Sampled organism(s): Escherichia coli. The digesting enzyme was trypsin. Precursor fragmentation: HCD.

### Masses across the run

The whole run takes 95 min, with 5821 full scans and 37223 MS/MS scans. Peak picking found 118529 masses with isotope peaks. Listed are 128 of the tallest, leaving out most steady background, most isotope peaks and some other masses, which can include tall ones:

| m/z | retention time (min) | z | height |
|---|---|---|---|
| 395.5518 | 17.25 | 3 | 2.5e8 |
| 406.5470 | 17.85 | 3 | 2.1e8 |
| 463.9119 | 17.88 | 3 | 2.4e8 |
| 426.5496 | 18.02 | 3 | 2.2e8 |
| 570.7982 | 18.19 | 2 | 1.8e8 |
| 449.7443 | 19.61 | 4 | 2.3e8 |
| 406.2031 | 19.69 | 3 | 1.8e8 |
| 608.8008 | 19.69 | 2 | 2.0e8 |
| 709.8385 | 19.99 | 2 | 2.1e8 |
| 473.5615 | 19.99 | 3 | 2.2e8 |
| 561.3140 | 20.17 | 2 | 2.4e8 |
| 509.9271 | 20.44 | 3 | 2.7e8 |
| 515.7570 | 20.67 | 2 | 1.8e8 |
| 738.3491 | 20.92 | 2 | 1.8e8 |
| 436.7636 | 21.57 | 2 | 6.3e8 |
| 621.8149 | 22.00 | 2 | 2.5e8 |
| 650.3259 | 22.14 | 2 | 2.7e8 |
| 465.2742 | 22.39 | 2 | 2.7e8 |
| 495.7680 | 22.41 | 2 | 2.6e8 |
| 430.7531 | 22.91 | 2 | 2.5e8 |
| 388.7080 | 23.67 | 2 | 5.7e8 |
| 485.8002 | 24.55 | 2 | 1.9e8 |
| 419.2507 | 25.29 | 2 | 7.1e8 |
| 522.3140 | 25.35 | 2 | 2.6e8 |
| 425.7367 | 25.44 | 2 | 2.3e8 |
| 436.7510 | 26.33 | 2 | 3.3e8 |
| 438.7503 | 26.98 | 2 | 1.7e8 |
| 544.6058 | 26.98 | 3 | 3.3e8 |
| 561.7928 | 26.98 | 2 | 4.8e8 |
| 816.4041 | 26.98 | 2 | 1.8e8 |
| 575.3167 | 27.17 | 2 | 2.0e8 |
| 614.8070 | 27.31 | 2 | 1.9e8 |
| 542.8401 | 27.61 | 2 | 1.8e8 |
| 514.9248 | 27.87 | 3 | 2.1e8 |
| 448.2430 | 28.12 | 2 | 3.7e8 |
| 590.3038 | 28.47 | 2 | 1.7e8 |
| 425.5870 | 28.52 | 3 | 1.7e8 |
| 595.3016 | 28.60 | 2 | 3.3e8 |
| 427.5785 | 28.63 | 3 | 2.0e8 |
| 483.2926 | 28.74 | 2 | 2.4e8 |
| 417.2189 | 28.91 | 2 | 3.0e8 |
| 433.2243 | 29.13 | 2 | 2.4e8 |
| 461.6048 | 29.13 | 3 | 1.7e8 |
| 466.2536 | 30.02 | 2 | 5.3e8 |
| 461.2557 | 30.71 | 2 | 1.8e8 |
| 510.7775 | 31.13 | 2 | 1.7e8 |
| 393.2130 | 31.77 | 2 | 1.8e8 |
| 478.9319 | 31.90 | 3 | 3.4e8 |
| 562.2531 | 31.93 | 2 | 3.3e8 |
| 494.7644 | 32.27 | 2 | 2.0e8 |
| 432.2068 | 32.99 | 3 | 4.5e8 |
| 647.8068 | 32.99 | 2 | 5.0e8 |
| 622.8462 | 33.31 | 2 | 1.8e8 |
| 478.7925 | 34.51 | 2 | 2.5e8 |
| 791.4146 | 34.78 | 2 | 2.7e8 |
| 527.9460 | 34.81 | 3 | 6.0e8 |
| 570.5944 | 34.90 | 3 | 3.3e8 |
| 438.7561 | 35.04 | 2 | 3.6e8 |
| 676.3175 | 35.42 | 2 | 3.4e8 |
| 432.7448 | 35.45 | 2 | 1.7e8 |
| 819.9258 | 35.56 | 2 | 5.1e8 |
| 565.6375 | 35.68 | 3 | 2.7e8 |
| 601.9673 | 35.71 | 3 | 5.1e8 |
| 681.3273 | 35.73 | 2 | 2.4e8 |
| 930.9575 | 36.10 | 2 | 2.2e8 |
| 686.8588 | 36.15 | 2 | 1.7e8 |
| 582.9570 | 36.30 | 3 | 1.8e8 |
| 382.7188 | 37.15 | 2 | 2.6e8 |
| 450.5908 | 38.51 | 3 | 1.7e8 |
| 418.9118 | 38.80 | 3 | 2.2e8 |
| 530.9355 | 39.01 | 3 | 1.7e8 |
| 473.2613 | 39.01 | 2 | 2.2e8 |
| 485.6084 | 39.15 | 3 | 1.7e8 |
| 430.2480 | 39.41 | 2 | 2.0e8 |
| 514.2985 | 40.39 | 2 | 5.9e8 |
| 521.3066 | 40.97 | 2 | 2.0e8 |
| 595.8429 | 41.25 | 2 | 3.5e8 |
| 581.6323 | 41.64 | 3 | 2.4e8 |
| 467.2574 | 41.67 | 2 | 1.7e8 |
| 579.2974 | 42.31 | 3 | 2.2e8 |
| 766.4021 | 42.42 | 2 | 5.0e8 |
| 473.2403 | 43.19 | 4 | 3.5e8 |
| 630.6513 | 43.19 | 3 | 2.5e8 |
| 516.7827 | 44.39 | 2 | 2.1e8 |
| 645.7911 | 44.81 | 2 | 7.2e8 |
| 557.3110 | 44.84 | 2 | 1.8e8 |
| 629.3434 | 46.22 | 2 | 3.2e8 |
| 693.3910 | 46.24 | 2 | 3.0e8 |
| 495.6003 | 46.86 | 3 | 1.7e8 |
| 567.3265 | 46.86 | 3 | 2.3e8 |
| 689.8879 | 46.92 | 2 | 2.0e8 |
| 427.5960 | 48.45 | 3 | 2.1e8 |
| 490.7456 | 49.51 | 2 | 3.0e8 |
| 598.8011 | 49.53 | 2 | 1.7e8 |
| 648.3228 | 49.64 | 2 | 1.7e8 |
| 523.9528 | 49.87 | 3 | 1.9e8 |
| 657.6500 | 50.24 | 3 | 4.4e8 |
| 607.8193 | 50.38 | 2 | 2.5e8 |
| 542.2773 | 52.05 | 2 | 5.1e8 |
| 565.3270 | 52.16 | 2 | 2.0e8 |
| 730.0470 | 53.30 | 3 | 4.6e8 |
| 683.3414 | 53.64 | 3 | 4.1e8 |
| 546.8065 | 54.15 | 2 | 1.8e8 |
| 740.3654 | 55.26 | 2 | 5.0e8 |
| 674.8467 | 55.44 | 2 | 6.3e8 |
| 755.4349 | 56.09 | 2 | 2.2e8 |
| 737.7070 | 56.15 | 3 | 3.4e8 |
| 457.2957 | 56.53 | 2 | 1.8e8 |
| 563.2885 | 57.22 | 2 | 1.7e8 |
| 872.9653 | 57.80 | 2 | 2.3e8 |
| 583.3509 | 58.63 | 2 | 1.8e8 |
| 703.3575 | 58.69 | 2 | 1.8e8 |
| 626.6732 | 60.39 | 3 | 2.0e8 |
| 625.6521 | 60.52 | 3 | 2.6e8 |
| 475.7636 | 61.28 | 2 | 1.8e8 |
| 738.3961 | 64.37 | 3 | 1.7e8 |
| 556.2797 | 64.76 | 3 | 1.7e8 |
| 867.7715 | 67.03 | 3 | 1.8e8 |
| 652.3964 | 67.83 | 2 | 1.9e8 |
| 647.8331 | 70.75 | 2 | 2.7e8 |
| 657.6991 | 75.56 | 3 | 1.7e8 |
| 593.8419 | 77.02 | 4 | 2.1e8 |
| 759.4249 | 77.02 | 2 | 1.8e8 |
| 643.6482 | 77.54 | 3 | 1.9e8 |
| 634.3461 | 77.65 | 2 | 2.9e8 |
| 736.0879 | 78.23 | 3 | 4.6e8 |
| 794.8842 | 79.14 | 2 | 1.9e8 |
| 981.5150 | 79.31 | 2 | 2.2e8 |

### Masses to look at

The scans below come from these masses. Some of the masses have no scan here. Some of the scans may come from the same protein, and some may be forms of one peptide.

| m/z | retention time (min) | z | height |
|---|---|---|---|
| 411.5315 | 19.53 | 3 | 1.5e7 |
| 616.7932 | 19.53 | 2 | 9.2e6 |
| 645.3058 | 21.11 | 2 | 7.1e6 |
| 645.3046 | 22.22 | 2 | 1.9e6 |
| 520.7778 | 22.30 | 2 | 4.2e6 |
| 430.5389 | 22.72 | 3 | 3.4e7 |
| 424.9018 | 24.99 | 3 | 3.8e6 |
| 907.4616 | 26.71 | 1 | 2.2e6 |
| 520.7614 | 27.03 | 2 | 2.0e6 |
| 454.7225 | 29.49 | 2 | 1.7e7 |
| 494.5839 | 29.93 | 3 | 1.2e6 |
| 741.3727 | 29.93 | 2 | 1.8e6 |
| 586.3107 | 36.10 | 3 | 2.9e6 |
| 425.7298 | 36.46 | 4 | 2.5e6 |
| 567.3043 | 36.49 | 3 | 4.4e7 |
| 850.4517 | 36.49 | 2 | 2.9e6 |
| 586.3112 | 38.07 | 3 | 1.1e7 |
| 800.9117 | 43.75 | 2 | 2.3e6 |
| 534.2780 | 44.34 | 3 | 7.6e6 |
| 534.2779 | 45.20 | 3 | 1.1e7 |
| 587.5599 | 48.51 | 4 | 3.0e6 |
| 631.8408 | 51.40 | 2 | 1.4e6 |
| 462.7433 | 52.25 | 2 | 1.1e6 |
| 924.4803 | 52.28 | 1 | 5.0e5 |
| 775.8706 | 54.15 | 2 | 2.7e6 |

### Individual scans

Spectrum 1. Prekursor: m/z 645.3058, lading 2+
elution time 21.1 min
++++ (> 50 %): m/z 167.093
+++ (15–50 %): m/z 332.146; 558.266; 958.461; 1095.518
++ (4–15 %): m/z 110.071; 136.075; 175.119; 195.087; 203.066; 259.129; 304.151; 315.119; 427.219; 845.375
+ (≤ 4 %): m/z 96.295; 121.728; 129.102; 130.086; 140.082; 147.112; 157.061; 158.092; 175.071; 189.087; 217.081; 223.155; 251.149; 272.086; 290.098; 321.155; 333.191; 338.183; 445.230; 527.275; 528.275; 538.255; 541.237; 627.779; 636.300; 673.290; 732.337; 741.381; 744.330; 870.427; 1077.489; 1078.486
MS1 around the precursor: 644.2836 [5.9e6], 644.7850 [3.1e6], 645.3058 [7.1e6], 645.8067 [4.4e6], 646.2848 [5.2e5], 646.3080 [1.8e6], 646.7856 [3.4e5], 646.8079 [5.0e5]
ID: [+57.0215]-HHITADGYYR 0.50; H[+57.0215]HITADGYYR 0.40
The doubt is over which residue is modified.
Peaks accounted for, taking the likeliest candidate:
- 110.071: Imm-H
- 136.075: Imm-Y
- 158.092: y1-NH3
- 167.093: a1
- 175.119: y1
- 195.087: b1
- 223.155: internal HI-CO
- 251.149: internal HI
- 304.151: a2
- 321.155: y2-NH3
- 332.146: b2
- 338.183: y2
- 427.219: b3-H2O
- 445.230: b3
- 541.237: y4-NH3
- 558.266: y4
- 636.300: precursor-H2O++
- 673.290: y5
- 732.337: b6
- 744.330: y6
- 845.375: y7
- 958.461: y8
- 1078.486: y9-NH3
- 1095.518: y9

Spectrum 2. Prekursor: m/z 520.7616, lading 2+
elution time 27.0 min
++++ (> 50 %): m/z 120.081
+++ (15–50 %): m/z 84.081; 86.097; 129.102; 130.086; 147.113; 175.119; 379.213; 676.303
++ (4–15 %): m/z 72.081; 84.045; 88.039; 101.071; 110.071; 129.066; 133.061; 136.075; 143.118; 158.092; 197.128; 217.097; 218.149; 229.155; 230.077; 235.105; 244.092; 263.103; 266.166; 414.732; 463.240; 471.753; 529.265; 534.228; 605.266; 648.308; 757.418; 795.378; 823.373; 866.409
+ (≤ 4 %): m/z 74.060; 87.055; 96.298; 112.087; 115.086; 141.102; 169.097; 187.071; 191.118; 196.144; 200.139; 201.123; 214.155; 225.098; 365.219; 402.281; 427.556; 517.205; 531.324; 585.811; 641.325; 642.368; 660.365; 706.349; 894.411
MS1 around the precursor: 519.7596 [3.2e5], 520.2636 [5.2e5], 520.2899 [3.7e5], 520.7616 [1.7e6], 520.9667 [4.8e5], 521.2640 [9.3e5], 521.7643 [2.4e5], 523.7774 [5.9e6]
ID: RDFDAAFAK 0.99
Peaks accounted for:
- 84.081: Imm-K-NH3
- 88.039: Imm-D
- 112.087: Imm-R-NH3
- 120.081: Imm-F
- 129.102: y1-H2O
- 130.086: y1-NH3
- 147.113: y1
- 200.139: y2-H2O
- 201.123: y2-NH3
- 218.149: y2
- 365.219: y3
- 517.205: b4-NH3
- 534.228: b4
- 605.266: b5
- 648.308: a6
- 676.303: b6
- 795.378: a7
- 823.373: b7
- 866.409: y8-H2O
- 894.411: b8

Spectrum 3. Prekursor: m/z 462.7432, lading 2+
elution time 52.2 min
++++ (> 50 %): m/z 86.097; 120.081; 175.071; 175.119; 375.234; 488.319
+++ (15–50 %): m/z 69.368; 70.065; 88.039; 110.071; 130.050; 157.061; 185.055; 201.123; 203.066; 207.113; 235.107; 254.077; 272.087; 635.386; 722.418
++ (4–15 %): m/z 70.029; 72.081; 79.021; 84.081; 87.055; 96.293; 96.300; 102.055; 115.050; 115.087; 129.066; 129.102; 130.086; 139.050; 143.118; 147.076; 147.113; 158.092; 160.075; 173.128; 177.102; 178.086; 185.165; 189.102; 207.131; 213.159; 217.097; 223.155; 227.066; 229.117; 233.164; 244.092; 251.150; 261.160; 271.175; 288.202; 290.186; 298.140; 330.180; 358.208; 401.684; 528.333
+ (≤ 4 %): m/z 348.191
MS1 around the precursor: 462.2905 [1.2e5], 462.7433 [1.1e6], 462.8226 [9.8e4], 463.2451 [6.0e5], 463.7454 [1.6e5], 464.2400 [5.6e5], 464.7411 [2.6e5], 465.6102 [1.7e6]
ID: DSSFLSLR 0.99
Peaks accounted for:
- 86.097: Imm-L/I
- 88.039: a1
- 120.081: Imm-F
- 158.092: y1-NH3
- 173.128: internal LS-CO
- 175.071: a2
- 175.119: y1
- 185.055: b2-H2O
- 201.123: internal LS
- 203.066: b2
- 207.113: internal SF-CO
- 217.097: internal SF-H2O
- 233.164: internal FL-CO
- 235.107: internal SF
- 261.160: internal FL
- 271.175: y2-NH3
- 272.087: b3-H2O
- 288.202: y2
- 330.180: internal SFL-H2O
- 348.191: internal SFL
- 358.208: y3-NH3
- 375.234: y3
- 488.319: y4
- 635.386: y5
- 722.418: y6

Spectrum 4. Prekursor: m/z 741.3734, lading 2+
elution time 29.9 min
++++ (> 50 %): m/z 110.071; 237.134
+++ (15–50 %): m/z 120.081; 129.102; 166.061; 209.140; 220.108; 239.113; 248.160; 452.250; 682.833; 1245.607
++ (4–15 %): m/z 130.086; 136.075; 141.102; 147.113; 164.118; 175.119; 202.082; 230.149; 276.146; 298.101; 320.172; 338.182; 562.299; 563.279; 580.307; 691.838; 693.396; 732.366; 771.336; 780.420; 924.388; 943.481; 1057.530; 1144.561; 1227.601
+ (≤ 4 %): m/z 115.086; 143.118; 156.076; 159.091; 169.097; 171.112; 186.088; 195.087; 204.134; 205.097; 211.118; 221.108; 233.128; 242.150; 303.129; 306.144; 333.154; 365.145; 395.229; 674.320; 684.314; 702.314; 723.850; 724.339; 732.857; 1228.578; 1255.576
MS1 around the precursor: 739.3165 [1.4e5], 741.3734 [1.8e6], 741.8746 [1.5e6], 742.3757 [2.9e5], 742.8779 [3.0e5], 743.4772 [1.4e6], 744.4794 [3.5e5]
ID: VHTSNYSIQGFTK 0.99
Peaks accounted for:
- 110.071: Imm-H
- 120.081: Imm-F
- 129.102: y1-H2O
- 130.086: y1-NH3
- 136.075: Imm-Y
- 147.113: y1
- 186.088: internal QG
- 202.082: internal SN
- 205.097: internal GF
- 209.140: a2
- 211.118: internal HT-CO
- 230.149: y2-H2O
- 237.134: b2
- 239.113: internal HT
- 242.150: internal IQ
- 248.160: y2
- 303.129: internal TSN
- 306.144: internal GFT
- 320.172: b3-H2O
- 333.154: internal QGF
- 338.182: b3
- 365.145: internal SNY
- 395.229: y3
- 452.250: y4
- 562.299: y5-H2O
- 563.279: y5-NH3
- 580.307: y5
- 674.320: a6
- 682.833: y12-H2O++
- 684.314: b6-H2O
- 691.838: y12++
- 693.396: y6
- 702.314: b6
- 732.366: precursor-H2O++
- 732.857: precursor-NH3++
- 771.336: b7-H2O
- 780.420: y7
- 943.481: y8
- 1057.530: y9
- 1144.561: y10
- 1227.601: y11-H2O
- 1228.578: y11-NH3
- 1245.607: y11

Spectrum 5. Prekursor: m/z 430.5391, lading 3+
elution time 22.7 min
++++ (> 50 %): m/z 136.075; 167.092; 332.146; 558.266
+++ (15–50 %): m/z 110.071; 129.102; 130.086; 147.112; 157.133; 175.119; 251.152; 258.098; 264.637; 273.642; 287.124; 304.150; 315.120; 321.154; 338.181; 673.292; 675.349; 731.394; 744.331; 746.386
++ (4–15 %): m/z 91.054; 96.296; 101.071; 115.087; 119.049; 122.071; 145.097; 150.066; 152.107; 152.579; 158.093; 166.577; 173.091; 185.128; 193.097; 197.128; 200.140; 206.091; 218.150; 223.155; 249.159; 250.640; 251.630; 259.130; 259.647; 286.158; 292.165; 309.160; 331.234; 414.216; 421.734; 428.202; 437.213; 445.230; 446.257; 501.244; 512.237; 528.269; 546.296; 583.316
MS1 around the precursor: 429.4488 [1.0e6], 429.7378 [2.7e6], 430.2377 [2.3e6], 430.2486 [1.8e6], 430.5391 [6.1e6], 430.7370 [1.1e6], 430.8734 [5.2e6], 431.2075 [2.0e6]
ID: [+57.0215]-HHITADGYYR 0.40; HH[+57.0215]ITADGYYR 0.20; H[+57.0215]HITADGYYR 0.15; other 0.25
The doubt is over which residue is modified.
Peaks accounted for, taking the likeliest candidate:
- 110.071: Imm-H
- 136.075: Imm-Y
- 145.097: internal TA-CO
- 158.093: y1-NH3
- 166.577: b2++
- 167.092: a1
- 173.091: internal TA
- 175.119: y1
- 264.637: b4-H2O++
- 273.642: b4++
- 304.150: a2
- 309.160: b5++
- 321.154: y2-NH3
- 332.146: b2
- 338.181: y2
- 445.230: b3
- 501.244: y3
- 528.269: b4-H2O
- 558.266: y4
- 673.292: y5
- 744.331: y6

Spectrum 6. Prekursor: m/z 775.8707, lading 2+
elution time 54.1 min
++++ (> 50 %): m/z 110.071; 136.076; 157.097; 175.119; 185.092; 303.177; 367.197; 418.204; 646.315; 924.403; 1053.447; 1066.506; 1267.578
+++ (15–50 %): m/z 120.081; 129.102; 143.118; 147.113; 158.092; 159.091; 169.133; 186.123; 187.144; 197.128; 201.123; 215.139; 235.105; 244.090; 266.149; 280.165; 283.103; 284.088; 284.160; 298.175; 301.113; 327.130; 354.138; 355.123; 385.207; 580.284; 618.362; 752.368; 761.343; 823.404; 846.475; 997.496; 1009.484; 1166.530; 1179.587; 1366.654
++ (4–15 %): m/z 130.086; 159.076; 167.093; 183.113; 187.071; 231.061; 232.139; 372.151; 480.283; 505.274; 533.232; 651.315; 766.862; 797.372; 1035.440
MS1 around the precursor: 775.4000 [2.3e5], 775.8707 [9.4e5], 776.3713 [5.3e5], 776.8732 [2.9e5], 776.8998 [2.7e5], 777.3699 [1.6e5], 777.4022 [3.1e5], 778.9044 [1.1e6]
ID: SPVTLEYDLDDAGR 0.99
Peaks accounted for:
- 136.076: Imm-Y
- 157.097: a2
- 158.092: y1-NH3
- 159.076: internal DA-CO
- 169.133: internal PV-CO
- 175.119: y1
- 183.113: internal VT-H2O
- 185.092: b2
- 187.071: internal DA
- 187.144: internal TL-CO
- 197.128: internal PV
- 201.123: internal VT
- 215.139: internal TL
- 231.061: internal DD
- 232.139: y2
- 266.149: b3-H2O
- 280.165: internal PVT-H2O
- 284.160: b3
- 298.175: internal PVT
- 303.177: y3
- 367.197: b4-H2O
- 385.207: b4
- 418.204: y4
- 480.283: b5-H2O
- 533.232: y5
- 646.315: y6
- 761.343: y7
- 766.862: precursor-H2O++
- 924.403: y8
- 1035.440: y9-H2O
- 1053.447: y9
- 1166.530: y10
- 1267.578: y11
- 1366.654: y12

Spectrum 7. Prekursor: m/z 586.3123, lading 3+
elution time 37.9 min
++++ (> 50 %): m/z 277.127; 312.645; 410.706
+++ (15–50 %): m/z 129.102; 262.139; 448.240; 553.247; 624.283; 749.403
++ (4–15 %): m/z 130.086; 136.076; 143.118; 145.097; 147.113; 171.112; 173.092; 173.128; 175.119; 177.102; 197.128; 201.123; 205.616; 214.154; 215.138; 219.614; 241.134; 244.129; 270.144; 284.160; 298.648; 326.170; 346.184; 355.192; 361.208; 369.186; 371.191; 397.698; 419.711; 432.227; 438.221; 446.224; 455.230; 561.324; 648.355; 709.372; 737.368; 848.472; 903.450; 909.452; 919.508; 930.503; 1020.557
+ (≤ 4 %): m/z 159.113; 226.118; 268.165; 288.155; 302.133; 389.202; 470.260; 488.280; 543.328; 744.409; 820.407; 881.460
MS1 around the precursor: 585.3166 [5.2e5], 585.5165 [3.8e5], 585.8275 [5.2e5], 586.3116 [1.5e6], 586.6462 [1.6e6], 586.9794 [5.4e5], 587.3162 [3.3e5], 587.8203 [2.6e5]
ID: [+57.0215]-RSHDALTAVTSLSVDK 0.55; RSH[+57.0215]DALTAVTSLSVDK 0.15; other 0.30
The doubt is over which residue is modified.
Peaks accounted for, taking the likeliest candidate:
- 129.102: y1-H2O
- 130.086: y1-NH3
- 143.118: internal AV-CO
- 145.097: internal TA-CO
- 147.113: y1
- 171.112: internal AV
- 173.092: internal TA
- 173.128: internal VT-CO
- 197.128: internal LT-H2O
- 201.123: internal VT
- 215.138: internal LT
- 219.614: b3++
- 244.129: y2-H2O
- 262.139: y2
- 270.144: internal VTS-H2O
- 277.127: b4++
- 288.155: internal VTS
- 302.133: internal SVD
- 312.645: b5++
- 361.208: y3
- 369.186: b6++
- 389.202: internal TSLS
- 410.706: b7-H2O++
- 419.711: b7++
- 438.221: b3
- 446.224: b8-H2O++
- 448.240: y4
- 455.230: b8++
- 553.247: b4
- 561.324: y5
- 624.283: b5
- 648.355: y6
- 709.372: a6
- 737.368: b6
- 749.403: y7
- 820.407: b7-H2O
- 848.472: y8
- 881.460: a8
- 909.452: b8
- 919.508: y9
- 1020.557: y10

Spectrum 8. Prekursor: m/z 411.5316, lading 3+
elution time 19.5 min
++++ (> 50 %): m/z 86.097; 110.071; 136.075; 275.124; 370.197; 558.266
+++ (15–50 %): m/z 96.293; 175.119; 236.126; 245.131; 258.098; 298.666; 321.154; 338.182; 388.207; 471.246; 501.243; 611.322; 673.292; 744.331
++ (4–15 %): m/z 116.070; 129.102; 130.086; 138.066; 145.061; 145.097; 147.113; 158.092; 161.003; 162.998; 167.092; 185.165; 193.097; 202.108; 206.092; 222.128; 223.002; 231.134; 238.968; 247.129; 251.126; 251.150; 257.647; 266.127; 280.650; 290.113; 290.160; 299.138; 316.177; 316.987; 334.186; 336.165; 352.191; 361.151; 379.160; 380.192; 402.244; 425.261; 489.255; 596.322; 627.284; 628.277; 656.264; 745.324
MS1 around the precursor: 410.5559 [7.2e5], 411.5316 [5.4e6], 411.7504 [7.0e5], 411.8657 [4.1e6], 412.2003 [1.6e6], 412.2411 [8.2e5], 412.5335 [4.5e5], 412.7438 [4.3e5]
ID: HHITADGYYR 0.99
Peaks accounted for:
- 86.097: Imm-L/I
- 110.071: Imm-H
- 136.075: Imm-Y
- 138.066: b2++
- 158.092: y1-NH3
- 175.119: y1
- 236.126: b4-H2O++
- 245.131: b4++
- 247.129: a2
- 251.126: y3++
- 251.150: internal HI
- 275.124: b2
- 280.650: b5++
- 321.154: y2-NH3
- 338.182: y2
- 370.197: b3-H2O
- 388.207: b3
- 471.246: b4-H2O
- 489.255: b4
- 501.243: y3
- 558.266: y4
- 656.264: y5-NH3
- 673.292: y5
- 744.331: y6

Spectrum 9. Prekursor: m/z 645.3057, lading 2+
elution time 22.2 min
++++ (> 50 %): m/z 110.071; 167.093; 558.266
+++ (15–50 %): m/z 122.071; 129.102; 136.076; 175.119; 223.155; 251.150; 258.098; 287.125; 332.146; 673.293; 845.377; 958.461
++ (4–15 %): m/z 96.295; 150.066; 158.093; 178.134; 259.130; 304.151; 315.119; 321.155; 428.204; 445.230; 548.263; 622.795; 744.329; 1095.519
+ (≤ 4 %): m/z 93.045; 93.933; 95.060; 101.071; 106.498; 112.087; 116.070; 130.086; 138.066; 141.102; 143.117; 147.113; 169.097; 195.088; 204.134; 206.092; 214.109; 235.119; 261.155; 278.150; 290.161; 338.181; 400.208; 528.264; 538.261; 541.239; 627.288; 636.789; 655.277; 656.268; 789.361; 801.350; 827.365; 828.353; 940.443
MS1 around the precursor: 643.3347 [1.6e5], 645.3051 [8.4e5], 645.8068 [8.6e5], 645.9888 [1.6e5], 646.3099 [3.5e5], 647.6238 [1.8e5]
Compared with scan 8, the neutral mass is about 57.02 Da heavier. Recurring here: that scan's y1, y2, y4, y5 and y6. Shifted by that mass: that scan's b2 to 332.146, b3 to 445.230.
ID: [+57.0215]-HHITADGYYR 0.70; H[+57.0215]HITADGYYR 0.20
The doubt is over which residue is modified.
Peaks accounted for, taking the likeliest candidate:
- 110.071: Imm-H
- 112.087: Imm-R-NH3
- 136.076: Imm-Y
- 158.093: y1-NH3
- 167.093: a1
- 175.119: y1
- 195.088: b1
- 223.155: internal HI-CO
- 251.150: internal HI
- 304.151: a2
- 321.155: y2-NH3
- 332.146: b2
- 338.181: y2
- 445.230: b3
- 528.264: b4-H2O
- 541.239: y4-NH3
- 548.263: y9++
- 558.266: y4
- 636.789: precursor-NH3++
- 655.277: y5-H2O
- 656.268: y5-NH3
- 673.293: y5
- 744.329: y6
- 789.361: b7
- 827.365: y7-H2O
- 828.353: y7-NH3
- 845.377: y7
- 940.443: y8-H2O
- 958.461: y8
- 1095.519: y9

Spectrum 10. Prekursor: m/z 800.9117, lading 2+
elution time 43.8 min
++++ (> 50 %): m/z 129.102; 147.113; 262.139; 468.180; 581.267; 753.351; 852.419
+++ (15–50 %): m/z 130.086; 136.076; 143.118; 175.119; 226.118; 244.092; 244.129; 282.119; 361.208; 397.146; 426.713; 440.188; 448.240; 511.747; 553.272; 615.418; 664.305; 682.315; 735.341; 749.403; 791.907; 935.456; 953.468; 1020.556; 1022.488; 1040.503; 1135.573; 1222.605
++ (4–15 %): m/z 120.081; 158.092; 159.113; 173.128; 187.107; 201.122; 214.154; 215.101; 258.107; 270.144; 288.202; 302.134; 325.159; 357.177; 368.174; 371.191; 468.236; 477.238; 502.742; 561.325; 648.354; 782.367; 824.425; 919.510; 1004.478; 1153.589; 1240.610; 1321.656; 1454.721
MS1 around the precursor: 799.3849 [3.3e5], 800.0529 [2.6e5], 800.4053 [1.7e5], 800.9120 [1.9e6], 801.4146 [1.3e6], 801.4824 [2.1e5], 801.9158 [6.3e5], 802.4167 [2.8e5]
ID: [+57.0215]-SHDALTAVTSLSVDK 0.45; SH[+57.0215]DALTAVTSLSVDK 0.25; other 0.30
The doubt is over which residue is modified.
Peaks accounted for, taking the likeliest candidate:
- 129.102: y1-H2O
- 130.086: y1-NH3
- 147.113: y1
- 159.113: internal SV-CO
- 173.128: internal VT-CO
- 187.107: internal SV
- 201.122: internal VT
- 215.101: internal VD
- 244.129: y2-H2O
- 262.139: y2
- 282.119: b2
- 302.134: internal SVD
- 361.208: y3
- 368.174: b7-H2O++
- 397.146: b3
- 426.713: b8++
- 440.188: a4
- 448.240: y4
- 468.180: b4
- 468.236: b9-H2O++
- 477.238: b9++
- 511.747: b10-H2O++
- 553.272: a5
- 561.325: y5
- 581.267: b5
- 648.354: y6
- 664.305: b6-H2O
- 682.315: b6
- 735.341: b7-H2O
- 749.403: y7
- 753.351: b7
- 791.907: precursor-H2O++
- 824.425: a8
- 852.419: b8
- 919.510: y9
- 935.456: b9-H2O
- 953.468: b9
- 1020.556: y10
- 1022.488: b10-H2O
- 1040.503: b10
- 1135.573: b11-H2O
- 1153.589: b11
- 1222.605: b12-H2O
- 1240.610: b12
- 1454.721: b14

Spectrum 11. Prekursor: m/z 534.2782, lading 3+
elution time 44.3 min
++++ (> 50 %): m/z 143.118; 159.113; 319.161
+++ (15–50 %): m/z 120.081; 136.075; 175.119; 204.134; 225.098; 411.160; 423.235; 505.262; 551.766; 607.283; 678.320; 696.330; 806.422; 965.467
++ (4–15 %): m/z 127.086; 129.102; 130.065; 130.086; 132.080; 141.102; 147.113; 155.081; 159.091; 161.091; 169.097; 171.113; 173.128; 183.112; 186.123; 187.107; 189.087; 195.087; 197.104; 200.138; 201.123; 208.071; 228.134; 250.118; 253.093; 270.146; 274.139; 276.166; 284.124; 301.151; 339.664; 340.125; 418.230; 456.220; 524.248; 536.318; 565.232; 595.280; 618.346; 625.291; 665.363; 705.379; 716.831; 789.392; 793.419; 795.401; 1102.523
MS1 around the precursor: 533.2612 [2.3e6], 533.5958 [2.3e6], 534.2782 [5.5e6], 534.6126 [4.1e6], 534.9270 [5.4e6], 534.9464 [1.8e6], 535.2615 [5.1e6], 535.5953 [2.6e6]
ID: SHDALTAVTSLSVD[+57.0215]K 0.55; SHDALTAVTSLSVDK[+57.0215] 0.15; other 0.30
The doubt is over which residue is modified.
Peaks accounted for, taking the likeliest candidate:
- 129.102: y1-H2O
- 130.086: y1-NH3
- 143.118: internal AV-CO
- 147.113: y1
- 159.113: internal SV-CO
- 161.091: internal TS-CO
- 169.097: internal SV-H2O
- 171.113: internal AV
- 173.128: internal VT-CO
- 183.112: internal VT-H2O
- 187.107: internal SV
- 189.087: internal TS
- 197.104: a2
- 201.123: internal VT
- 225.098: b2
- 253.093: internal HD
- 301.151: y2-H2O
- 319.161: y2
- 339.664: b7-H2O++
- 340.125: b3
- 411.160: b4
- 418.230: y3
- 505.262: y4
- 524.248: b5
- 607.283: b6-H2O
- 618.346: y5
- 625.291: b6
- 678.320: b7-H2O
- 696.330: b7
- 705.379: y6
- 789.392: y7-NH3
- 795.401: b8
- 806.422: y7
- 965.467: b10-H2O

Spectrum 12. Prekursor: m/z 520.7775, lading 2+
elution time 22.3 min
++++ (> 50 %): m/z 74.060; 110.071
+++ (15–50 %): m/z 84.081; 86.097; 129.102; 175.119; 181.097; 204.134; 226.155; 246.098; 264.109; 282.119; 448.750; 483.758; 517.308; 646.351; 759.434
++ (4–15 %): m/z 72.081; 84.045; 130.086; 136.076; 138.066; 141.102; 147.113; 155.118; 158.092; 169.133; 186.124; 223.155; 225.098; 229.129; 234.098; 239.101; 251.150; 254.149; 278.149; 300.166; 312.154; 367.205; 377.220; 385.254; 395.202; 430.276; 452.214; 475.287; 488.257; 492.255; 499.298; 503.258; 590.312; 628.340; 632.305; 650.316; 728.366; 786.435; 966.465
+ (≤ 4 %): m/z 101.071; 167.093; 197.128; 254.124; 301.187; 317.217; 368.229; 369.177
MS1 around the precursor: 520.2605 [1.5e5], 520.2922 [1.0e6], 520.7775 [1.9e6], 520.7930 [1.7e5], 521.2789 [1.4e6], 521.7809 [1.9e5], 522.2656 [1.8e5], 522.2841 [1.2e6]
ID: GSHLESLAAR 0.99
Peaks accounted for:
- 84.045: Imm-E-H2O
- 86.097: Imm-L/I
- 110.071: Imm-H
- 158.092: y1-NH3
- 175.119: y1
- 223.155: internal HL-CO
- 225.098: internal SH
- 229.129: y2-NH3
- 251.150: internal HL
- 254.124: a3
- 264.109: b3-H2O
- 282.119: b3
- 300.166: y3-NH3
- 367.205: a4
- 395.202: b4
- 430.276: y4
- 448.750: y8++
- 499.298: y5-H2O
- 517.308: y5
- 628.340: y6-H2O
- 646.351: y6
- 759.434: y7

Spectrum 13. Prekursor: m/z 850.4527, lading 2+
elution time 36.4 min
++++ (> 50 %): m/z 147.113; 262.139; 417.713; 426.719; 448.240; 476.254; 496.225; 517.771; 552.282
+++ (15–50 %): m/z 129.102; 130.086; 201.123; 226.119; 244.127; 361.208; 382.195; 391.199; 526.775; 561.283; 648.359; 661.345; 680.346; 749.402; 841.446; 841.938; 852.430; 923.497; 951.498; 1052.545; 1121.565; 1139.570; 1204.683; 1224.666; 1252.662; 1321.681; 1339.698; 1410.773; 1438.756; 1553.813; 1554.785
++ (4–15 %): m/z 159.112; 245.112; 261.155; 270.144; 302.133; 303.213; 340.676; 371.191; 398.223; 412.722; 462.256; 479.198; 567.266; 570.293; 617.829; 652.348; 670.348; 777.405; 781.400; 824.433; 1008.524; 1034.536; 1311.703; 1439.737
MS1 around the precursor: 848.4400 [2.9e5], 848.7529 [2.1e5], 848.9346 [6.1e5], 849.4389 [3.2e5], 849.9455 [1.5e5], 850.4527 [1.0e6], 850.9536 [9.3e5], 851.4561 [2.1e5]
ID: RSHDALTAVTSLSVDK 0.99
Peaks accounted for:
- 129.102: y1-H2O
- 130.086: y1-NH3
- 147.113: y1
- 201.123: internal VT
- 244.127: y2-H2O
- 245.112: y2-NH3
- 262.139: y2
- 302.133: internal SVD
- 361.208: y3
- 417.713: b8-H2O++
- 426.719: b8++
- 448.240: y4
- 476.254: b9++
- 479.198: b4-NH3
- 496.225: b4
- 517.771: b10-H2O++
- 526.775: b10++
- 561.283: b11-H2O++
- 567.266: b5
- 570.293: b11++
- 617.829: b12-H2O++
- 648.359: y6
- 652.348: a6
- 661.345: b13-H2O++
- 670.348: b13++
- 680.346: b6
- 749.402: y7
- 777.405: b15++
- 781.400: b7
- 824.433: a8
- 841.446: precursor-H2O++
- 841.938: precursor-NH3++
- 852.430: b8
- 923.497: a9
- 951.498: b9
- 1034.536: b10-H2O
- 1052.545: b10
- 1121.565: b11-H2O
- 1139.570: b11
- 1204.683: y12
- 1224.666: a12
- 1252.662: b12
- 1311.703: a13
- 1321.681: b13-H2O
- 1339.698: b13
- 1410.773: a14
- 1438.756: b14
- 1439.737: y14-NH3

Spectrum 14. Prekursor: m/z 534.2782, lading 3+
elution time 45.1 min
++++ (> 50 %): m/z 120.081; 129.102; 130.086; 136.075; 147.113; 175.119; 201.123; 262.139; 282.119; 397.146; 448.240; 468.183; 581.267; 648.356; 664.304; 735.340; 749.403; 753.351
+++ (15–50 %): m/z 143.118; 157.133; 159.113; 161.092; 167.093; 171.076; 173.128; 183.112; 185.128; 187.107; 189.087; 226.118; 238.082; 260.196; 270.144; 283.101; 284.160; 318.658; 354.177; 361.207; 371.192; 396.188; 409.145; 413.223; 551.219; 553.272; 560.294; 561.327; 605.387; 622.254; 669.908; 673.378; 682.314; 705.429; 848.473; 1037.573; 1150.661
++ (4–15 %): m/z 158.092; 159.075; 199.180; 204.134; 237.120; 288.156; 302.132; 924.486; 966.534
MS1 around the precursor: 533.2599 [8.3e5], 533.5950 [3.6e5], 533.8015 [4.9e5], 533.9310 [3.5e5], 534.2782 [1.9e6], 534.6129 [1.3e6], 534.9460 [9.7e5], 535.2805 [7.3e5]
Relative to scan 13, this peptide measures about 99.08 Da lighter. The peaks in common include that scan's y1, y2, y3, y4, y6 and y7. Shifted by that mass: scan 13's b4 to 397.146 (b3 here), b5 to 468.183 (b4 here), b6 to 581.267 (b5 here), b7 to 682.314 (b6 here), b8 to 753.351 (b7 here).
ID: [+57.0215]-SHDALTAVTSLSVDK 0.60; SH[+57.0215]DALTAVTSLSVDK 0.15; other 0.25
The doubt is over which residue is modified.
Peaks accounted for, taking the likeliest candidate:
- 129.102: y1-H2O
- 130.086: y1-NH3
- 147.113: y1
- 157.133: internal AL-CO
- 159.113: internal SV-CO
- 161.092: internal TS-CO
- 171.076: internal TS-H2O
- 173.128: internal VT-CO
- 183.112: internal VT-H2O
- 185.128: internal AL
- 187.107: internal SV
- 189.087: internal TS
- 201.123: internal VT
- 262.139: y2
- 270.144: internal VTS-H2O
- 282.119: b2
- 288.156: internal VTS
- 302.132: internal SVD
- 361.207: y3
- 397.146: b3
- 448.240: y4
- 468.183: b4
- 553.272: a5
- 561.327: y5
- 581.267: b5
- 648.356: y6
- 664.304: b6-H2O
- 682.314: b6
- 735.340: b7-H2O
- 749.403: y7
- 753.351: b7
- 848.473: y8

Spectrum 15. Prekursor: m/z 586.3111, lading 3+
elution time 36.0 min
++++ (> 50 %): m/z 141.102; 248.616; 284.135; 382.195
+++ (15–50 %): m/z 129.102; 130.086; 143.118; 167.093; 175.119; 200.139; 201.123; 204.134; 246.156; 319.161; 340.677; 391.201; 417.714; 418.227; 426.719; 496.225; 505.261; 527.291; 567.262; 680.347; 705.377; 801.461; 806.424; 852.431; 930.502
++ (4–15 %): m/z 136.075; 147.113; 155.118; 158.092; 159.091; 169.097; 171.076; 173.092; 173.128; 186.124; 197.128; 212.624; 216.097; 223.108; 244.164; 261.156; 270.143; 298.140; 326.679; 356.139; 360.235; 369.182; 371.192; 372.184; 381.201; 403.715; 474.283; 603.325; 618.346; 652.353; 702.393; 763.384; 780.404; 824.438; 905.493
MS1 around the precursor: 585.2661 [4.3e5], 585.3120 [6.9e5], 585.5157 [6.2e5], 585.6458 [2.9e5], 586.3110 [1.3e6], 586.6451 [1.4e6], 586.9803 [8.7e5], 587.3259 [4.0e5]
Compared with scan 13, the neutral mass is about 57.02 Da heavier. The peaks in common include that scan's b4, b5, b6, b8, b8++ and y1. Shifted by that mass: that scan's y2 to 319.161, y3 to 418.227, y4 to 505.261, y6 to 705.377, y7 to 806.424.
ID: RSHDALTAVTSLSVD[+57.0215]K 0.70; other 0.30
Peaks accounted for:
- 129.102: y1-H2O
- 130.086: y1-NH3
- 147.113: y1
- 173.092: internal TA
- 173.128: internal VT-CO
- 201.123: internal VT
- 248.616: b4++
- 284.135: b5++
- 319.161: y2
- 340.677: b6++
- 381.201: b3
- 382.195: b7-H2O++
- 391.201: b7++
- 403.715: y7++
- 417.714: b8-H2O++
- 418.227: y3
- 426.719: b8++
- 496.225: b4
- 505.261: y4
- 567.262: b5
- 618.346: y5
- 652.353: a6
- 680.347: b6
- 705.377: y6
- 763.384: b7-H2O
- 806.424: y7
- 824.438: a8
- 852.431: b8
- 905.493: y8

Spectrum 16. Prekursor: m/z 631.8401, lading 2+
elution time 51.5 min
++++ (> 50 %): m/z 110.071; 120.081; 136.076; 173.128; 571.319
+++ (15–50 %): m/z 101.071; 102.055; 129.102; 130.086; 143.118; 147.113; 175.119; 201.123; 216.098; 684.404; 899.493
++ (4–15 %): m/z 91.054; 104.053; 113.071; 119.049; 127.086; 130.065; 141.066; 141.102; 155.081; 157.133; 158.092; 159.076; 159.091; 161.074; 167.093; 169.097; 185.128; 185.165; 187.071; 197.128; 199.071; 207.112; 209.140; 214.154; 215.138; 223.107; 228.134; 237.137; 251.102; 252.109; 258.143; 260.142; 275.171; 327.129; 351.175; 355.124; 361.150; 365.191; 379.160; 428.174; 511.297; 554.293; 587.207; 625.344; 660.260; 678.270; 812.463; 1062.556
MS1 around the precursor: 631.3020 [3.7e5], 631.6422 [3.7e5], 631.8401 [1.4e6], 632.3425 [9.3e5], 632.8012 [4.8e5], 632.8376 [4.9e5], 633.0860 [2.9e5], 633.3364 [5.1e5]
ID: SLYSQLPAIDR 0.99
Peaks accounted for:
- 101.071: Imm-Q
- 136.076: Imm-Y
- 158.092: y1-NH3
- 173.128: a2
- 175.119: y1
- 201.123: b2
- 361.150: internal YSQ-H2O
- 379.160: internal YSQ
- 554.293: y5-NH3
- 571.319: y5
- 684.404: y6
- 812.463: y7
- 899.493: y8
- 1062.556: y9

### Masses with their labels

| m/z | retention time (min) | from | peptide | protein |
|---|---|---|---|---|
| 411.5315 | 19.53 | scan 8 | HHITADGYYR | rpmF |
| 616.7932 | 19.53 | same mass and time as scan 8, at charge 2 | HHITADGYYR | rpmF |
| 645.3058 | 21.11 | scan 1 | [+57.0215]-HHITADGYYR (site uncertain) | rpmF |
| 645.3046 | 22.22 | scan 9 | [+57.0215]-HHITADGYYR (site uncertain) | rpmF |
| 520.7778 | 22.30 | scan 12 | GSHLESLAAR | selA |
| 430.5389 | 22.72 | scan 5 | [+57.0215]-HHITADGYYR (only a guess) | rpmF, if the peptide is right |
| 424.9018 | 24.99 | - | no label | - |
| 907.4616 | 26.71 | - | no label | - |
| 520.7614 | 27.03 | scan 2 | RDFDAAFAK | rna |
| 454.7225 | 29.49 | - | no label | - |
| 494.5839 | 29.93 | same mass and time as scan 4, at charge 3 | VHTSNYSIQGFTK | selA |
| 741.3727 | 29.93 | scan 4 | VHTSNYSIQGFTK | selA |
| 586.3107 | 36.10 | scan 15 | RSHDALTAVTSLSVD[+57.0215]K (uncertain) | rpmF, if the peptide is right |
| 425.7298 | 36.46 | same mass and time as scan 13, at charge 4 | RSHDALTAVTSLSVDK | rpmF |
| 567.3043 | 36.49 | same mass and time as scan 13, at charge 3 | RSHDALTAVTSLSVDK | rpmF |
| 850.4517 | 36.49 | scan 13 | RSHDALTAVTSLSVDK | rpmF |
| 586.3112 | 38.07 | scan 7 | [+57.0215]-RSHDALTAVTSLSVDK (uncertain) | rpmF, if the peptide is right |
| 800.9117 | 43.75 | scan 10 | [+57.0215]-SHDALTAVTSLSVDK (only a guess) | rpmF, if the peptide is right |
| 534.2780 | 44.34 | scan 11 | SHDALTAVTSLSVD[+57.0215]K (uncertain) | rpmF, if the peptide is right |
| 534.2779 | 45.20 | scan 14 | [+57.0215]-SHDALTAVTSLSVDK (uncertain) | rpmF, if the peptide is right |
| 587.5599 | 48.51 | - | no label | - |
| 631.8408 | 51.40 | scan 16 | SLYSQLPAIDR | selA |
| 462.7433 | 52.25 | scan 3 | DSSFLSLR | selA |
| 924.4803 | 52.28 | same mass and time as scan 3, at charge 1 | DSSFLSLR | selA |
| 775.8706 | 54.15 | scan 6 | SPVTLEYDLDDAGR | selA |

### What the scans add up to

- Scans 1, 8, 9 and 13: 2 peptides of Large ribosomal subunit protein bL32 (rpmF, P0A7N5). These scans cover residues 17-32 and 41-50 of its 57 residues. Scans 5, 7, 10, 11, 14 and 15 may belong here too.
- Scans 3, 4, 6, 12 and 16: 5 peptides of L-seryl-tRNA(Sec) selenium transferase (selA, P0A822). These scans cover residues 7-17, 21-28, 114-127, 225-237 and 418-427 of its 463 residues.